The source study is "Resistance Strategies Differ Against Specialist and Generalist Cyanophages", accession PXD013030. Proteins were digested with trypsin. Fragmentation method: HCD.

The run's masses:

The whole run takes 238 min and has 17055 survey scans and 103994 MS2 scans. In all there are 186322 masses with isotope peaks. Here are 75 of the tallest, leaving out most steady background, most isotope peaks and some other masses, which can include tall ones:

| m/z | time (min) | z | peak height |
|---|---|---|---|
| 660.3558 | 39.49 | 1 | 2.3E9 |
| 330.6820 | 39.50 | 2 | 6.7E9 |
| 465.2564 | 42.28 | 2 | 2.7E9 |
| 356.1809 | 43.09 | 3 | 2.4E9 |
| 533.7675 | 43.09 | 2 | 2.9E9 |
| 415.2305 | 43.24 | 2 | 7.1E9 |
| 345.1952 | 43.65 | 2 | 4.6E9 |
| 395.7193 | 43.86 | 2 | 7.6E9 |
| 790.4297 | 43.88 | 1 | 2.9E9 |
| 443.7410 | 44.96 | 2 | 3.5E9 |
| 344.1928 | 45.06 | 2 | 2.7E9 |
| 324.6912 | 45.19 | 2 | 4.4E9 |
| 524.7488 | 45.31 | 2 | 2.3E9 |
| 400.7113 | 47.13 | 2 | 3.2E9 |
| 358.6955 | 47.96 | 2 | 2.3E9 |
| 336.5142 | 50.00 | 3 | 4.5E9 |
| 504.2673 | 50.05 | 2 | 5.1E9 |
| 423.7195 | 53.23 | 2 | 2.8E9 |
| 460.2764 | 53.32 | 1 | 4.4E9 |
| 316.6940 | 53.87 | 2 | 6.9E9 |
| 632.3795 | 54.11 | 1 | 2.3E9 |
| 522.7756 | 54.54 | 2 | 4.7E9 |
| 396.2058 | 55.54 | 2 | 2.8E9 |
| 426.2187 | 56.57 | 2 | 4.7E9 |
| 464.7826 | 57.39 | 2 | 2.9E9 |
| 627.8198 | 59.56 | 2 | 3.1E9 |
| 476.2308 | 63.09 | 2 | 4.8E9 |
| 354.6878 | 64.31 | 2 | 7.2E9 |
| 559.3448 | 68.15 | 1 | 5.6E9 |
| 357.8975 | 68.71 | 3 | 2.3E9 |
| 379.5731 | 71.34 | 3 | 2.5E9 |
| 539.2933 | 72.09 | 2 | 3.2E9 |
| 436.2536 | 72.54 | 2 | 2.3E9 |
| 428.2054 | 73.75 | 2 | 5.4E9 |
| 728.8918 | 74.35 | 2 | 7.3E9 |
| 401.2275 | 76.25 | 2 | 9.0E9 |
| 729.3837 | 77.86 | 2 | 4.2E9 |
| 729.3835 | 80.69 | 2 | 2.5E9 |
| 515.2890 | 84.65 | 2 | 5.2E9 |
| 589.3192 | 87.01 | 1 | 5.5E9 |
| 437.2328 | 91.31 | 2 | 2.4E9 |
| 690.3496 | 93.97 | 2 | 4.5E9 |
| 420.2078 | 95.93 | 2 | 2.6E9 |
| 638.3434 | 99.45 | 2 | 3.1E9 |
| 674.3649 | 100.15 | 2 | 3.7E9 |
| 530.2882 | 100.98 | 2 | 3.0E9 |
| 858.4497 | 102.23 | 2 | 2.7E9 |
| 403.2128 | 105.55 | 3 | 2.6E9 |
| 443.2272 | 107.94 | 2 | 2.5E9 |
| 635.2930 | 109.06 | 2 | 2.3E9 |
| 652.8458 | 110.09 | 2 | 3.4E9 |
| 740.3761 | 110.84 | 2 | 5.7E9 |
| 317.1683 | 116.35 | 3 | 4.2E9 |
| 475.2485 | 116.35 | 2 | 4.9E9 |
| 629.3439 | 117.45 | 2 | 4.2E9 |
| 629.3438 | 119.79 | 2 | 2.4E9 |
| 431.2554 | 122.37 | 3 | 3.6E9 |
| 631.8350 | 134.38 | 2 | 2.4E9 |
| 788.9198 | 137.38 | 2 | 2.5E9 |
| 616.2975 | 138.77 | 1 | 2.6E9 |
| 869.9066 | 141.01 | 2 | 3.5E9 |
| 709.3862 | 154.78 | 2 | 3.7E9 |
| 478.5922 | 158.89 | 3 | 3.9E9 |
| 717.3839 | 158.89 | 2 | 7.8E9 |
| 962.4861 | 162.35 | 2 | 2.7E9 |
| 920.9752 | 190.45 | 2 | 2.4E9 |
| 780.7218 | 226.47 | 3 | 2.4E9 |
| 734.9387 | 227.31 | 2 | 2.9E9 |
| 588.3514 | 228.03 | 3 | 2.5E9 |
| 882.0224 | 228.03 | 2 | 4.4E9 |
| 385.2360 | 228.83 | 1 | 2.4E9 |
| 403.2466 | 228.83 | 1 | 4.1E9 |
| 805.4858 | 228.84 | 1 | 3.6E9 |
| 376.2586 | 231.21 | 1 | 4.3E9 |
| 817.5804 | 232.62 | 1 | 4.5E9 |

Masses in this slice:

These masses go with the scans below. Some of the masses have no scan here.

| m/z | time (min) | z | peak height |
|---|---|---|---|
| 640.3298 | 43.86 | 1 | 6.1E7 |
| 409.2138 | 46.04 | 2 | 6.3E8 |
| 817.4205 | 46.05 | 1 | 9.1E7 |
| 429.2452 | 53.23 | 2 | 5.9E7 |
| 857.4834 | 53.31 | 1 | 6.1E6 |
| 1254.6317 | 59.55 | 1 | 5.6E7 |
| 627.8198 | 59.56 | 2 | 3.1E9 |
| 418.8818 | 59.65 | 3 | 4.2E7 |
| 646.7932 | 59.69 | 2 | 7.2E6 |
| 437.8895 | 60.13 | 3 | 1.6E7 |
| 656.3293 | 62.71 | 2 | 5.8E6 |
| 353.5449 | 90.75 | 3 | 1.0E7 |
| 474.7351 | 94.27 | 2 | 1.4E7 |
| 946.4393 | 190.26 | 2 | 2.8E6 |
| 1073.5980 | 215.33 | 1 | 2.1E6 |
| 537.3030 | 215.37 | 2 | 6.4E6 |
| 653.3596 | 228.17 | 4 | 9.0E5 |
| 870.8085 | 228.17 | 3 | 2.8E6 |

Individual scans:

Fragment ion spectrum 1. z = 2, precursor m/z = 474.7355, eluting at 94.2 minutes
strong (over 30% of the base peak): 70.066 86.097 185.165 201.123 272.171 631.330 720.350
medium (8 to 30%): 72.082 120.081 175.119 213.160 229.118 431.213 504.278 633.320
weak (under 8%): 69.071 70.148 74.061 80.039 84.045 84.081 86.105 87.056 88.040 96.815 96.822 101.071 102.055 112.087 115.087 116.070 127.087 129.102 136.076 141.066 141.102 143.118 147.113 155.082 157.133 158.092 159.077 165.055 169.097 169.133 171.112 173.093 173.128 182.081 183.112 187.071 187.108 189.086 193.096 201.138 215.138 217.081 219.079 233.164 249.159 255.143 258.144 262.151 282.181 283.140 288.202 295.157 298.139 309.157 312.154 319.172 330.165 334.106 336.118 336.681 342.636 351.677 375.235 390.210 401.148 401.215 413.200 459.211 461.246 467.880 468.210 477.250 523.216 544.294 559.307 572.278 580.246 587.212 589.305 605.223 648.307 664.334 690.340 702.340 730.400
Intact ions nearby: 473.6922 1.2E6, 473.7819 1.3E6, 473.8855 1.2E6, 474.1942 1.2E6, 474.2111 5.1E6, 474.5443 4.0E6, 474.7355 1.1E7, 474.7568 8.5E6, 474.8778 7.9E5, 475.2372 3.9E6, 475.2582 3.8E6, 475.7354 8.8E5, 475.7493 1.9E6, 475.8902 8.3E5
Peaks accounted for: 84.045 immonium E-H2O, 86.097 immonium L/I, 88.040 a1, 102.055 immonium E, 112.087 immonium R-NH3, 158.092 y1-NH3, 175.119 y1, 201.123 a2, 229.118 b2, 262.151 y2, 298.139 b3-H2O, 312.154 int(LSE-H2O), 330.165 int(LSE), 351.677 y6-H2O(2+), 375.235 y3, 459.211 int(LSEE), 504.278 y4, 633.320 y5, 702.340 y6-H2O, 720.350 y6
Proposed peptides:
#1 DLSEELSR	98%

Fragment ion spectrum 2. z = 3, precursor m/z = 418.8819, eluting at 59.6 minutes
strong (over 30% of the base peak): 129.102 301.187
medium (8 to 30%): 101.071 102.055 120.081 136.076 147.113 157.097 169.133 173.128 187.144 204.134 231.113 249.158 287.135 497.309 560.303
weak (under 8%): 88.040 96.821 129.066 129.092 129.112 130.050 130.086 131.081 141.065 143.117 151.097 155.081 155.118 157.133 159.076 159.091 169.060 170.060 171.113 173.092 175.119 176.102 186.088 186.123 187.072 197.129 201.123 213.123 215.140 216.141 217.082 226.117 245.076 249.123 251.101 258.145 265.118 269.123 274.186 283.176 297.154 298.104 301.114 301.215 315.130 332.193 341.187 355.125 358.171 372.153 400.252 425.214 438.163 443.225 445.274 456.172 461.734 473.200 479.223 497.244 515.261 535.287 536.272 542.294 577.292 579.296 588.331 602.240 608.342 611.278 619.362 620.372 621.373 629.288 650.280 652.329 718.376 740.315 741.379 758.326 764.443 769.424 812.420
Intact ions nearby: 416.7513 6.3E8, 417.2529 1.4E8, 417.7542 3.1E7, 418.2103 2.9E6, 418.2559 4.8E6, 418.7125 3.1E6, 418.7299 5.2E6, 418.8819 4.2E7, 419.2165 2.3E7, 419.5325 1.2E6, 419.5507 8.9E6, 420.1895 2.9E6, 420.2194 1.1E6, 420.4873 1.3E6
Peaks accounted for: 88.040 immonium D, 101.071 immonium Q, 102.055 immonium E, 129.102 a2, 130.086 y1-NH3, 131.081 int(TG-CO), 141.065 int(TG-H2O), 147.113 y1, 151.097 y3(2+), 155.081 int(PG), 157.097 b2, 159.076 int(TG), 169.133 int(PV-CO), 173.128 int(VT-CO), 186.088 int(GQ), 186.123 y2-H2O, 187.072 int(AD), 197.129 int(PV), 201.123 int(VT), 204.134 y2, 217.082 int(DE-CO), 245.076 int(DE), 249.158 y5(2+), 258.145 b3, 269.123 int(TGQ-H2O), 283.176 y3-H2O, 287.135 int(TGQ), 297.154 b4-H2O, 301.187 y3, 315.130 int(QAD), 358.171 int(TGQA), 372.153 int(GQAD), 400.252 y4, 425.214 b5-H2O, 443.225 b5, 461.734 y9-H2O(2+), 497.309 y5, 608.342 y6-H2O, 611.278 b7-H2O, 629.288 b7, 740.315 b8-H2O, 741.379 y7, 758.326 b8, 812.420 y8
Proposed peptides:
#1 GVTGQADEPVPGK	99%

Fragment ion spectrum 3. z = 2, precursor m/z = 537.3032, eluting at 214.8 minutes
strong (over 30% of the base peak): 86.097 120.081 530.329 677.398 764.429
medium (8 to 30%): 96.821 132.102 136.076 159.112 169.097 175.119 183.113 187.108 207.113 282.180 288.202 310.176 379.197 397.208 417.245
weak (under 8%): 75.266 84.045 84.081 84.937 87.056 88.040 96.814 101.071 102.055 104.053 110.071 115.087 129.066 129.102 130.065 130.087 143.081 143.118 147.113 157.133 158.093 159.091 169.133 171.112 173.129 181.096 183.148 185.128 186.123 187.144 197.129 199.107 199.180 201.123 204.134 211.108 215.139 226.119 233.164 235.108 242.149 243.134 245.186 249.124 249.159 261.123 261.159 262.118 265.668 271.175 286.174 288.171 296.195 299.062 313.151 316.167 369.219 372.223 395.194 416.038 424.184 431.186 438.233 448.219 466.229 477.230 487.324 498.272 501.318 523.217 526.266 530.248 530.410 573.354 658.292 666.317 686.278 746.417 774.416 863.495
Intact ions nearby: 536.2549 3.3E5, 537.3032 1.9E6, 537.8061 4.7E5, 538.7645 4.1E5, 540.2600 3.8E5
Peaks accounted for: 84.045 a1, 86.097 immonium L/I, 101.071 immonium Q, 102.055 immonium E, 120.081 immonium F, 158.093 y1-NH3, 159.112 int(VS-CO), 169.097 int(VS-H2O), 175.119 y1, 183.113 a2, 187.108 int(VS), 207.113 int(SF-CO), 211.108 b2, 215.139 int(LE-CO), 233.164 int(FL-CO), 235.108 int(SF), 243.134 int(LE), 261.159 int(FL), 265.668 y4(2+), 271.175 y2-NH3, 282.180 a3, 286.174 int(VVS), 288.202 y2, 310.176 b3, 379.197 b4-H2O, 397.208 b4, 417.245 y3, 477.230 int(SFLE), 526.266 b5-H2O, 530.329 y4, 677.398 y5, 746.417 y6-H2O, 764.429 y6, 863.495 y7
Proposed peptides:
#1 (-17.03)-QVVSFLELR	99%

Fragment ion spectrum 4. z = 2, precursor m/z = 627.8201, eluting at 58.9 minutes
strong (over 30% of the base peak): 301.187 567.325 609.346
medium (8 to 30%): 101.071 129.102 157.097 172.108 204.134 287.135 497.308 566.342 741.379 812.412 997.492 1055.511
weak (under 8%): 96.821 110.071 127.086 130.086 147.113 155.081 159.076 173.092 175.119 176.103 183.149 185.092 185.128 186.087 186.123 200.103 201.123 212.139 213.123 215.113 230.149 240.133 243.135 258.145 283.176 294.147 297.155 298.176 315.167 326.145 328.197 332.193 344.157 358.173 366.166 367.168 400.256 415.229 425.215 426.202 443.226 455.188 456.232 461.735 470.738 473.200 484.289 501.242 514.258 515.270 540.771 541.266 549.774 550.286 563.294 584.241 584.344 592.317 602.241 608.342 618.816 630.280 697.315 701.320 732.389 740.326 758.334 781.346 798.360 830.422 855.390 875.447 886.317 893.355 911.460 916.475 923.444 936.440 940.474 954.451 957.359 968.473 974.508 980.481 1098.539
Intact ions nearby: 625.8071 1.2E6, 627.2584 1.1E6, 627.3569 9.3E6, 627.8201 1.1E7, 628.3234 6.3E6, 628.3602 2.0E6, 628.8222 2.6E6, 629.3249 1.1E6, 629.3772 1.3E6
The same neutral mass as scan 2, in a different charge state. Recurring here: scan 2's b8, y1, y2, y3, y4, y5, y7 and y8.
Peaks accounted for: 101.071 immonium Q, 127.086 int(PG-CO), 129.102 a2, 130.086 y1-NH3, 147.113 y1, 155.081 int(PG), 157.097 b2, 159.076 int(TG), 172.108 int(QA-CO), 186.087 int(GQ), 186.123 y2-H2O, 200.103 int(QA), 201.123 int(VT), 204.134 y2, 230.149 a3, 240.133 b3-H2O, 258.145 b3, 283.176 y3-H2O, 287.135 int(TGQ), 297.155 b4-H2O, 301.187 y3, 315.167 b4, 358.173 int(TGQA), 400.256 y4, 415.229 a5, 425.215 b5-H2O, 426.202 b5-NH3, 443.226 b5, 461.735 y9-H2O(2+), 470.738 y9(2+), 497.308 y5, 514.258 b6, 540.771 y11-H2O(2+), 541.266 y11-NH3(2+), 549.774 y11(2+), 608.342 y6-H2O, 618.816 p-H2O(2+), 740.326 b8-H2O, 741.379 y7, 758.334 b8, 812.412 y8, 855.390 b9, 923.444 y9-NH3, 936.440 b10-H2O, 940.474 y9, 954.451 b10, 997.492 y10, 1098.539 y11
Proposed peptides:
#1 GVTGQADEPVPGK	99%

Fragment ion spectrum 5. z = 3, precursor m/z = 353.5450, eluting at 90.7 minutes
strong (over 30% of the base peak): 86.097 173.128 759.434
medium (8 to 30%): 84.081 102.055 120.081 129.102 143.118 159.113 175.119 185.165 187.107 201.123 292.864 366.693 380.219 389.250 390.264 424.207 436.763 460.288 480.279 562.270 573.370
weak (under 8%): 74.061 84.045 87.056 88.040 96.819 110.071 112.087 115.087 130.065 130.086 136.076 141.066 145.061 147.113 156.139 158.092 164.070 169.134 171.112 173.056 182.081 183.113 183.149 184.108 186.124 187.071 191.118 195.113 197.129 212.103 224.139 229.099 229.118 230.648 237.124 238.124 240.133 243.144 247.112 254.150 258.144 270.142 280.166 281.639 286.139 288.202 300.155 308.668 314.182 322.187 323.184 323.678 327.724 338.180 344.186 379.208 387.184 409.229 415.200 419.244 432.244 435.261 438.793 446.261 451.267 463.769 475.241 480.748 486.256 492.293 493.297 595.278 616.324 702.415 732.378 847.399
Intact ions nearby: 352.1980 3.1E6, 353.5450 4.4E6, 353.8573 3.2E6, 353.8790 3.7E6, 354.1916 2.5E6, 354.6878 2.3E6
Peaks accounted for: 74.061 y1(2+), 84.045 immonium E-H2O, 84.081 immonium K-NH3, 86.097 immonium L/I, 102.055 immonium E, 129.102 y1-H2O, 130.086 y1-NH3, 147.113 y1, 159.113 a2, 187.107 b2, 230.648 y5(2+), 240.133 int(SLG-H2O), 243.144 int(GGK), 258.144 int(SLG), 300.155 int(LGE), 314.182 int(AGGK), 380.219 y8(2+), 387.184 int(SLGE), 389.250 y4, 436.763 y9(2+), 460.288 y5, 480.279 y10(2+), 486.256 b5, 573.370 y6, 702.415 y7, 759.434 y8
Proposed peptides:
#1 VSLGELAGGKK	99%

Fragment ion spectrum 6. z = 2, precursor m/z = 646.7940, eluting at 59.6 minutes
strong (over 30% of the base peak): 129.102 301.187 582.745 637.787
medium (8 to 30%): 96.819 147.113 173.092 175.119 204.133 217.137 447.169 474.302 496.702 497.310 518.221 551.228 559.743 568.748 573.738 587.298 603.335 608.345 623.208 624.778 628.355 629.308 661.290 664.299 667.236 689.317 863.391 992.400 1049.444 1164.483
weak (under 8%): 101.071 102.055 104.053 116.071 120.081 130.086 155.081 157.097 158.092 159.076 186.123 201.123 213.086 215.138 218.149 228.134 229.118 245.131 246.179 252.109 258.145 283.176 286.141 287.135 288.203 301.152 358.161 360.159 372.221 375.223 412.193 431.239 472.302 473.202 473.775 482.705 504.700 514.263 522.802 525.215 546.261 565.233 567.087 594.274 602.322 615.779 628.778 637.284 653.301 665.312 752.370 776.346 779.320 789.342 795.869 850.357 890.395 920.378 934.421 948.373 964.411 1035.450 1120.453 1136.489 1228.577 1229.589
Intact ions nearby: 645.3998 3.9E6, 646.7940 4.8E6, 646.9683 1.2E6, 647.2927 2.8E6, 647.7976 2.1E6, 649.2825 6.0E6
Relative to scan 4, the neutral mass is about 37.95 Da heavier. The peaks in common include scan 4's b2, b3, b6, y1, y2, y3 and y5. Shifted by that mass: that scan's b10 to 992.400, y7 to 779.320, y8 to 850.357, y10 to 1035.450, y11 to 1136.489.
Peaks accounted for: 101.071 immonium Q, 102.055 immonium E, 129.102 a2, 130.086 y1-NH3, 147.113 y1, 157.097 b2, 186.123 y2-H2O, 204.133 y2, 258.145 b3, 283.176 y3-H2O, 287.135 int(TGQ), 301.187 y3, 497.310 y5, 514.263 b6, 518.221 y10(2+), 559.743 y11-H2O(2+), 568.748 y11(2+), 608.345 y6-H2O, 637.787 p-H2O(2+), 667.236 b7, 779.320 y7, 850.357 y8, 964.411 a10, 992.400 b10, 1035.450 y10, 1136.489 y11
Proposed peptides:
#1 GVTGQADEPVPGK plus a calcium ion in place of two protons (+37.947 Da), site not determined	90%

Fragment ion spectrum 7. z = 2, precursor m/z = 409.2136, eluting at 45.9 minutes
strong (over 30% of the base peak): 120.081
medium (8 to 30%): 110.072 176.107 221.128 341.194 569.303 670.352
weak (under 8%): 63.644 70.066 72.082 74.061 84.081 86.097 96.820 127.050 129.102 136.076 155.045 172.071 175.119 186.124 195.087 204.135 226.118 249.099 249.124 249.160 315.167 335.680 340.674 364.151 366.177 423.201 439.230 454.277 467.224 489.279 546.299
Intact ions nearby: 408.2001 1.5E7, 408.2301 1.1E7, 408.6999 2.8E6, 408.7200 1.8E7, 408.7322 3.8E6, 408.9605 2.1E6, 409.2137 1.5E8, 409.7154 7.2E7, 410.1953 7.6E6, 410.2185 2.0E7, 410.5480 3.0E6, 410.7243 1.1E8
Peaks accounted for: 74.061 immonium T, 84.081 immonium K-NH3, 86.097 immonium L/I, 110.072 immonium H, 120.081 immonium F, 129.102 y1-H2O, 186.124 y2-H2O, 195.087 int(HG), 204.135 y2, 221.128 a2, 249.124 b2, 335.680 y6(2+), 341.194 y3, 364.151 b3, 366.177 int(DLH), 423.201 int(DLHG), 454.277 y4, 467.224 int(TDLH), 569.303 y5, 670.352 y6
Proposed peptides:
#1 FTDLHGK	99%

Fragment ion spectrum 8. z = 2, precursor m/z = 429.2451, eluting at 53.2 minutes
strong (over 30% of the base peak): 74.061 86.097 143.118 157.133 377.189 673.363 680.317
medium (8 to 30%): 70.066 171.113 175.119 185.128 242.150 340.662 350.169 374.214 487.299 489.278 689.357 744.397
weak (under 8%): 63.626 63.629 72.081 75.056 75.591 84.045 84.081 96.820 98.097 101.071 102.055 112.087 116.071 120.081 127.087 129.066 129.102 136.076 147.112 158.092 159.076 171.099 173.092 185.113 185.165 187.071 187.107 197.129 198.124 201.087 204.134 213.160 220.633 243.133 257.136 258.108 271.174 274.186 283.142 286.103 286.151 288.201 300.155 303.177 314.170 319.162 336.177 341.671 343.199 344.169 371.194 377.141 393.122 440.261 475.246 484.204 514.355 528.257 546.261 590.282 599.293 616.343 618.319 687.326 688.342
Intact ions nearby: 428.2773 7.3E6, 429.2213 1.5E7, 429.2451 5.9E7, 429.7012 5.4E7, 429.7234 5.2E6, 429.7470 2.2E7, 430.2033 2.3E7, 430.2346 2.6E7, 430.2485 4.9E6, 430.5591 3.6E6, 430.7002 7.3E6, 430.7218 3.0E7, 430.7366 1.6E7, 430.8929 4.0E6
Peaks accounted for: 84.045 immonium E-H2O, 86.097 immonium L/I, 101.071 immonium Q, 102.055 immonium E, 112.087 immonium R-NH3, 157.133 a2, 158.092 y1-NH3, 175.119 y1, 185.128 b2, 242.150 b3, 258.108 int(AGE), 286.151 y2-NH3, 300.155 int(GEI), 303.177 y2, 314.170 int(EIA), 343.199 a4, 371.194 b4, 374.214 y3, 487.299 y4, 616.343 y5, 673.363 y6, 744.397 y7
Proposed peptides:
#1 LAGEIAQR	99%

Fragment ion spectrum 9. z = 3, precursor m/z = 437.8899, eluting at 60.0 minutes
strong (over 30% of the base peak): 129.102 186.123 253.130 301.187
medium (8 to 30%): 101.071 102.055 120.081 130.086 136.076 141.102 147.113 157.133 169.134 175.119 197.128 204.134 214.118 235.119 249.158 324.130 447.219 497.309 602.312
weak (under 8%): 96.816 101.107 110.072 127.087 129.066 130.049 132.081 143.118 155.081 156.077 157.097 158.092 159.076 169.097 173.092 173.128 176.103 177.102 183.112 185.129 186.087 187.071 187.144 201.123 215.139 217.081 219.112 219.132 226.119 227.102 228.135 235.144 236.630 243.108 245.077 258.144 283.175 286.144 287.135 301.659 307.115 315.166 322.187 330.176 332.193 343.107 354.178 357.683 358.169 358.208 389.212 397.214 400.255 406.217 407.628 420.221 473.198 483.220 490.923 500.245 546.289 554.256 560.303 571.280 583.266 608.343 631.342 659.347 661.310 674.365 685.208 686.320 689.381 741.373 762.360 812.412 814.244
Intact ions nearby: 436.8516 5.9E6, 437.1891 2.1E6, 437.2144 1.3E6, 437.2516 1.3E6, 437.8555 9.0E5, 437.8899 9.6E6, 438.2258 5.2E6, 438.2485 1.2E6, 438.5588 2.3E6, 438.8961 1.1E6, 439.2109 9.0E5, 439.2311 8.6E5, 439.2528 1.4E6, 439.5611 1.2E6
Compared with scan 4, the neutral mass is about 57.02 Da heavier. Shared peaks include that scan's y1, y2, y3, y4, y5, y7 and y8. Moved by the same mass: that scan's b2 to 214.118, b3 to 315.166, b5 to 500.245, b6 to 571.280.
Peaks accounted for: 101.071 immonium Q, 101.107 immonium K, 102.055 immonium E, 129.102 y1-H2O, 130.086 y1-NH3, 147.113 y1, 186.123 a2, 204.134 y2, 214.118 b2, 249.158 y5(2+), 258.144 int(VTG), 283.175 y3-H2O, 287.135 int(TGQ), 301.187 y3, 315.166 b3, 354.178 b4-H2O, 400.255 y4, 483.220 b5-NH3, 497.309 y5, 500.245 b5, 554.256 b6-NH3, 571.280 b6, 608.343 y6-H2O, 741.373 y7, 812.412 y8
Proposed peptides:
#1 (+57.02)-GVTGQADEPVPGK	70%

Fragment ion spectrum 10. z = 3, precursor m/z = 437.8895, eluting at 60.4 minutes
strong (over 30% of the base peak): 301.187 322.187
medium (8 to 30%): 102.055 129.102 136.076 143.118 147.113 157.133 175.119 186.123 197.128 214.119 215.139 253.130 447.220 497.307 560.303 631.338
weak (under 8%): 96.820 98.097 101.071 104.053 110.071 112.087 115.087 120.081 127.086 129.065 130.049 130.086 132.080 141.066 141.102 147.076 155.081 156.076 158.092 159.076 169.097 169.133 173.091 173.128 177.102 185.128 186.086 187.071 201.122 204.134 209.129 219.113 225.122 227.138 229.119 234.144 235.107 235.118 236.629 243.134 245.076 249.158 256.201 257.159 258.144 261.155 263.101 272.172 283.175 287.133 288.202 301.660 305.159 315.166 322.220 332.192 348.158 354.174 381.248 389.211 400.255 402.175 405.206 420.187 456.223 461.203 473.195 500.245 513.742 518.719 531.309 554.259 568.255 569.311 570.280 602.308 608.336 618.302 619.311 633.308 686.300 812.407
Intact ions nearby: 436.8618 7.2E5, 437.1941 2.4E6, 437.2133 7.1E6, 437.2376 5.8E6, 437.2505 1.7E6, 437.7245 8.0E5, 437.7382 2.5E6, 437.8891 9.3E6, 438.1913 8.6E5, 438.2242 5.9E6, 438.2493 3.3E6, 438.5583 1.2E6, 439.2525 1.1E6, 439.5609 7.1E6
Against scan 4, this peptide measures about 57.02 Da heavier. Recurring here: scan 4's y1, y2, y3, y4, y5 and y8. Shifted by that mass: scan 4's b2 to 214.119, b3 to 315.166, b5 to 500.245.
Peaks accounted for: 101.071 immonium Q, 102.055 immonium E, 129.102 y1-H2O, 130.086 y1-NH3, 147.113 y1, 186.123 a2, 204.134 y2, 214.119 b2, 249.158 y5(2+), 258.144 int(VTG), 283.175 y3-H2O, 287.133 int(TGQ), 301.187 y3, 315.166 b3, 354.174 b4-H2O, 400.255 y4, 497.307 y5, 500.245 b5, 554.259 b6-NH3, 608.336 y6-H2O, 812.407 y8
Proposed peptides:
#1 (+57.02)-GVTGQADEPVPGK	70%

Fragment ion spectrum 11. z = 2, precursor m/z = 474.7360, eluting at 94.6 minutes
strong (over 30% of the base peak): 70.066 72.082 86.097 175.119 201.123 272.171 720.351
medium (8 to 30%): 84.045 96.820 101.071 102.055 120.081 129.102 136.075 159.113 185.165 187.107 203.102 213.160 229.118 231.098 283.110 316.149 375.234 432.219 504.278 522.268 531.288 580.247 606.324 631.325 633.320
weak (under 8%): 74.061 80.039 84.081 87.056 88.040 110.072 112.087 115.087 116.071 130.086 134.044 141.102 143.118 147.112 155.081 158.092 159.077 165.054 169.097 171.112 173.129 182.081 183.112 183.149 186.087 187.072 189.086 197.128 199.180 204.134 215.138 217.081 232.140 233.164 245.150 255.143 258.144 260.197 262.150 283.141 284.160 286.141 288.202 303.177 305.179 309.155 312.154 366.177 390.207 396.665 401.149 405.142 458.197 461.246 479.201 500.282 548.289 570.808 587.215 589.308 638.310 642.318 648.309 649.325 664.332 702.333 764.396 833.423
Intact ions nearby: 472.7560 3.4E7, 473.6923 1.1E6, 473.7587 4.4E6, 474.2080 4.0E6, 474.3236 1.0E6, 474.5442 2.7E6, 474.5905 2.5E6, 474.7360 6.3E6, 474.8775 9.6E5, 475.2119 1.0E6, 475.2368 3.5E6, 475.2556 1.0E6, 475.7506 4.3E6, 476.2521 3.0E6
The same precursor as scan 1 and at about the same time. Recurring here: scan 1's b2, y1, y2, y3, y4, y5 and y6.
Peaks accounted for: 84.045 immonium E-H2O, 86.097 immonium L/I, 88.040 a1, 102.055 immonium E, 112.087 immonium R-NH3, 158.092 y1-NH3, 175.119 y1, 201.123 a2, 229.118 b2, 262.150 y2, 316.149 b3, 375.234 y3, 504.278 y4, 633.320 y5, 720.351 y6
Proposed peptides:
#1 DLSEELSR	98%
Another precursor seems to contribute: LDHPVSLQVEAGR, charge 3, m/z 474.26; its peaks: 232.140 y2, 303.177 y3, 366.177 b3, 432.219 y4, 531.288 y5, 649.325 b6

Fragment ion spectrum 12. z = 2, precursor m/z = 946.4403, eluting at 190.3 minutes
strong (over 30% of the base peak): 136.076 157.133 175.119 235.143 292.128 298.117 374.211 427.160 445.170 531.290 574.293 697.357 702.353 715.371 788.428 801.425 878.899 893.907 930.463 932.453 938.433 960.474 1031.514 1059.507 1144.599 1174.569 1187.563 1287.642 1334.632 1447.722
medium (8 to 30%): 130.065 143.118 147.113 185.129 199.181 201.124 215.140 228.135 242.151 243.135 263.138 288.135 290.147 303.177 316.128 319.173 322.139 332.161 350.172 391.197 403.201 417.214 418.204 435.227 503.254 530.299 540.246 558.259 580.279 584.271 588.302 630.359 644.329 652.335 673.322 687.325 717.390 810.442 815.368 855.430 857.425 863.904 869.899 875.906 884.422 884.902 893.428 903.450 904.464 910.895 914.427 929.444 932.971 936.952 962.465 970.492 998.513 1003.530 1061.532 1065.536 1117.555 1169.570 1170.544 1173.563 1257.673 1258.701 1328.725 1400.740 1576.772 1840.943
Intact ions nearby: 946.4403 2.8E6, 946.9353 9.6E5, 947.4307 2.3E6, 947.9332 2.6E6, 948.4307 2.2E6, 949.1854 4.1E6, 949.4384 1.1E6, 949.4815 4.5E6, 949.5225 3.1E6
Peaks accounted for: 175.119 y1, 288.135 a2, 298.117 b2-H2O, 303.177 y2, 316.128 b2, 374.211 y3, 427.160 b3-H2O, 445.170 b3, 503.254 y4, 540.246 b4-H2O, 558.259 b4, 574.293 y5, 702.353 y6, 801.425 y7, 815.368 b6-H2O, 930.463 y8, 1059.507 y9, 1170.544 y10-NH3, 1187.563 y10, 1334.632 y11, 1447.722 y12, 1576.772 y13
Proposed peptides:
#1 EWELFQEEVQAEAQR	99%
Another precursor seems to contribute: YQVVLLGGGFPAPVGDGSR, charge 2, m/z 945.00; its peaks: 292.128 b2, 319.173 y3, 391.197 b3, 855.430 y9, 1173.563 y13

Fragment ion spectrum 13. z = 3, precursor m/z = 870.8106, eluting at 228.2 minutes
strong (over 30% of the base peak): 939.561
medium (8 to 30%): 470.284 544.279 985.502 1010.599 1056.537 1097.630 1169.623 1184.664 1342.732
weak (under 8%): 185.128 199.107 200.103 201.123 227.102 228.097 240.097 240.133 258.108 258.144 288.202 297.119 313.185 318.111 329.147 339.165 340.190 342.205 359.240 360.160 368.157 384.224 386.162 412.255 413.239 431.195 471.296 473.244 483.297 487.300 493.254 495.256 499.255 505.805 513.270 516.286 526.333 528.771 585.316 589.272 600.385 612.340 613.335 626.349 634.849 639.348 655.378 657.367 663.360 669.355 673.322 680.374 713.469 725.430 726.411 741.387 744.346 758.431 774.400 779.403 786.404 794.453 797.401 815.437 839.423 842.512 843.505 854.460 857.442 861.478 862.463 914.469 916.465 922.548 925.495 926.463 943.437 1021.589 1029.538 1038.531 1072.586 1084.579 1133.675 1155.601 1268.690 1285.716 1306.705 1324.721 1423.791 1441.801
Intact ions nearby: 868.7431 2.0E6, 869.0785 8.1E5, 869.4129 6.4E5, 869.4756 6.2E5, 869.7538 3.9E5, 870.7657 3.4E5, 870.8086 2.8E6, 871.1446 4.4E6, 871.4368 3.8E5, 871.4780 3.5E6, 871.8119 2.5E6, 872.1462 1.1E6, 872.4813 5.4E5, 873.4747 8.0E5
Peaks accounted for: 185.128 b2, 199.107 int(PE-CO), 200.103 int(QA), 227.102 int(PE), 240.097 int(EAG-H2O), 240.133 int(VGT-H2O), 258.108 int(EAG), 258.144 int(VGT), 288.202 y2, 313.185 int(LQA), 318.111 int(AMD), 329.147 int(EAGA), 342.205 int(DLL), 359.240 y3, 360.160 int(MDL), 431.195 b4, 470.284 y8(2+), 473.244 int(MDLL), 487.300 y4, 505.805 y9(2+), 516.286 a5, 544.279 b5, 600.385 y5, 634.849 y12-NH3(2+), 639.348 b6-H2O, 657.367 b6, 663.360 y13-NH3(2+), 713.469 y6, 786.404 b7, 842.512 y7, 857.442 b8, 914.469 b9, 939.561 y8, 985.502 b10, 1010.599 y9, 1038.531 b11-H2O, 1056.537 b11, 1097.630 y10, 1169.623 b12, 1184.664 y11, 1268.690 b13, 1285.716 y12, 1324.721 y13-H2O, 1342.732 y13, 1423.791 y14-H2O, 1441.801 y14
Proposed peptides:
#1 LAMDLLEAGAALVGTSSAPELLQALR	99%

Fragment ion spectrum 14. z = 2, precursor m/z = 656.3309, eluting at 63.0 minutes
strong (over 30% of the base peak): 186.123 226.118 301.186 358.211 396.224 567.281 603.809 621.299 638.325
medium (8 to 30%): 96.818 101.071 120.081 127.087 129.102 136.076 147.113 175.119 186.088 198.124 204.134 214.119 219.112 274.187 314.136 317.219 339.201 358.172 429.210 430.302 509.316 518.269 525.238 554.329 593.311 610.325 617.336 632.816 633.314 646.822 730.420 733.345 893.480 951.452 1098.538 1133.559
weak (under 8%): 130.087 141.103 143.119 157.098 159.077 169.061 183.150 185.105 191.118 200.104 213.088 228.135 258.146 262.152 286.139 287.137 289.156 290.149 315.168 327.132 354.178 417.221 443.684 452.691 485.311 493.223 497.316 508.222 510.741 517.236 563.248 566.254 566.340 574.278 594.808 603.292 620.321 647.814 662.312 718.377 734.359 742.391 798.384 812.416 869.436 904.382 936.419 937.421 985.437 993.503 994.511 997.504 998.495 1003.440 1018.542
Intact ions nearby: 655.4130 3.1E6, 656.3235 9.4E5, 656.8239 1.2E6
Peaks accounted for: 101.071 immonium Q, 129.102 y1-H2O, 130.087 y1-NH3, 147.113 y1, 186.123 a2, 204.134 y2, 214.119 b2, 301.186 y3, 315.168 b3, 354.178 b4-H2O, 497.316 y5, 647.814 p-NH3(2+), 812.416 y8, 997.504 y10, 1098.538 y11
Proposed peptides:
#1 (+57.02)-GVTGQADEPVPGK	40%

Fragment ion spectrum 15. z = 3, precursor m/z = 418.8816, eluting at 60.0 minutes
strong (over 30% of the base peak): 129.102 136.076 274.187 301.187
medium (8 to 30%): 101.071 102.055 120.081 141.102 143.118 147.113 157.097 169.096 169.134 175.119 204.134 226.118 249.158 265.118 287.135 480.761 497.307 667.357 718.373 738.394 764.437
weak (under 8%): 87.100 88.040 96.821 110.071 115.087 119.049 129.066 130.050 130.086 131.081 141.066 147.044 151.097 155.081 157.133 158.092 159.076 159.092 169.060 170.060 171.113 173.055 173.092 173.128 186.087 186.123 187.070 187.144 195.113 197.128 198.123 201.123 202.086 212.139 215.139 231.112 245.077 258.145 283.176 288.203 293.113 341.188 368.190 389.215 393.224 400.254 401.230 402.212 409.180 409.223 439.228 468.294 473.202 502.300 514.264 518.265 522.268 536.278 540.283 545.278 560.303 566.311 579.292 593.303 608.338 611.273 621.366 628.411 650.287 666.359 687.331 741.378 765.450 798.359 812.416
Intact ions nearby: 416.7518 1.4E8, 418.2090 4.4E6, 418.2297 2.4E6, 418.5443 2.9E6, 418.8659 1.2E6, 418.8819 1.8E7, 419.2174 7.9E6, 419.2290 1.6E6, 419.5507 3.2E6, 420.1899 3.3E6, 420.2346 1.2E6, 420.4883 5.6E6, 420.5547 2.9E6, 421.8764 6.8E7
The same precursor as scan 2 and at about the same time. The peaks in common include scan 2's y2, y3, y3(2+), y4, y5, y5(2+), y7 and y8.
Peaks accounted for: 88.040 immonium D, 101.071 immonium Q, 102.055 immonium E, 129.102 a2, 130.086 y1-NH3, 147.113 y1, 151.097 y3(2+), 157.097 b2, 186.123 y2-H2O, 204.134 y2, 249.158 y5(2+), 258.145 b3, 283.176 y3-H2O, 287.135 int(TGQ), 301.187 y3, 400.254 y4, 497.307 y5, 514.264 b6, 608.338 y6-H2O, 611.273 b7-H2O, 741.378 y7, 812.416 y8
Proposed peptides:
#1 GVTGQADEPVPGK	99%

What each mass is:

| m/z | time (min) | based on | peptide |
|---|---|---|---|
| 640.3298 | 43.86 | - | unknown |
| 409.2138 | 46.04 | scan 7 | FTDLHGK |
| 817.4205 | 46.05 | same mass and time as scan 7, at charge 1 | FTDLHGK |
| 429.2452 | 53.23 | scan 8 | LAGEIAQR |
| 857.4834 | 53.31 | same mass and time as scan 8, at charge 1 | LAGEIAQR |
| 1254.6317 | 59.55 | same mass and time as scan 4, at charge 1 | GVTGQADEPVPGK |
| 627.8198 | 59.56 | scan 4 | GVTGQADEPVPGK |
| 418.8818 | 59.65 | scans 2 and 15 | GVTGQADEPVPGK |
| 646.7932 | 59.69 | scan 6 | GVTGQADEPVPGK with a calcium ion in place of two protons (+37.947 Da); the site is not settled |
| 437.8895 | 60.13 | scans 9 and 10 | (+57.02)-GVTGQADEPVPGK (uncertain) |
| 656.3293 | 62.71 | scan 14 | (+57.02)-GVTGQADEPVPGK (only a guess) |
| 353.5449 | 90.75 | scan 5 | VSLGELAGGKK |
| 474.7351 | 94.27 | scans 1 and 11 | DLSEELSR |
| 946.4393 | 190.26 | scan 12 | EWELFQEEVQAEAQR |
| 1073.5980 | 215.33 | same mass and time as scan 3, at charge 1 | (-17.03)-QVVSFLELR |
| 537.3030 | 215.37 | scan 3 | (-17.03)-QVVSFLELR |
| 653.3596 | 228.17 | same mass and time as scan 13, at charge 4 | LAMDLLEAGAALVGTSSAPELLQALR |
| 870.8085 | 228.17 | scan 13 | LAMDLLEAGAALVGTSSAPELLQALR |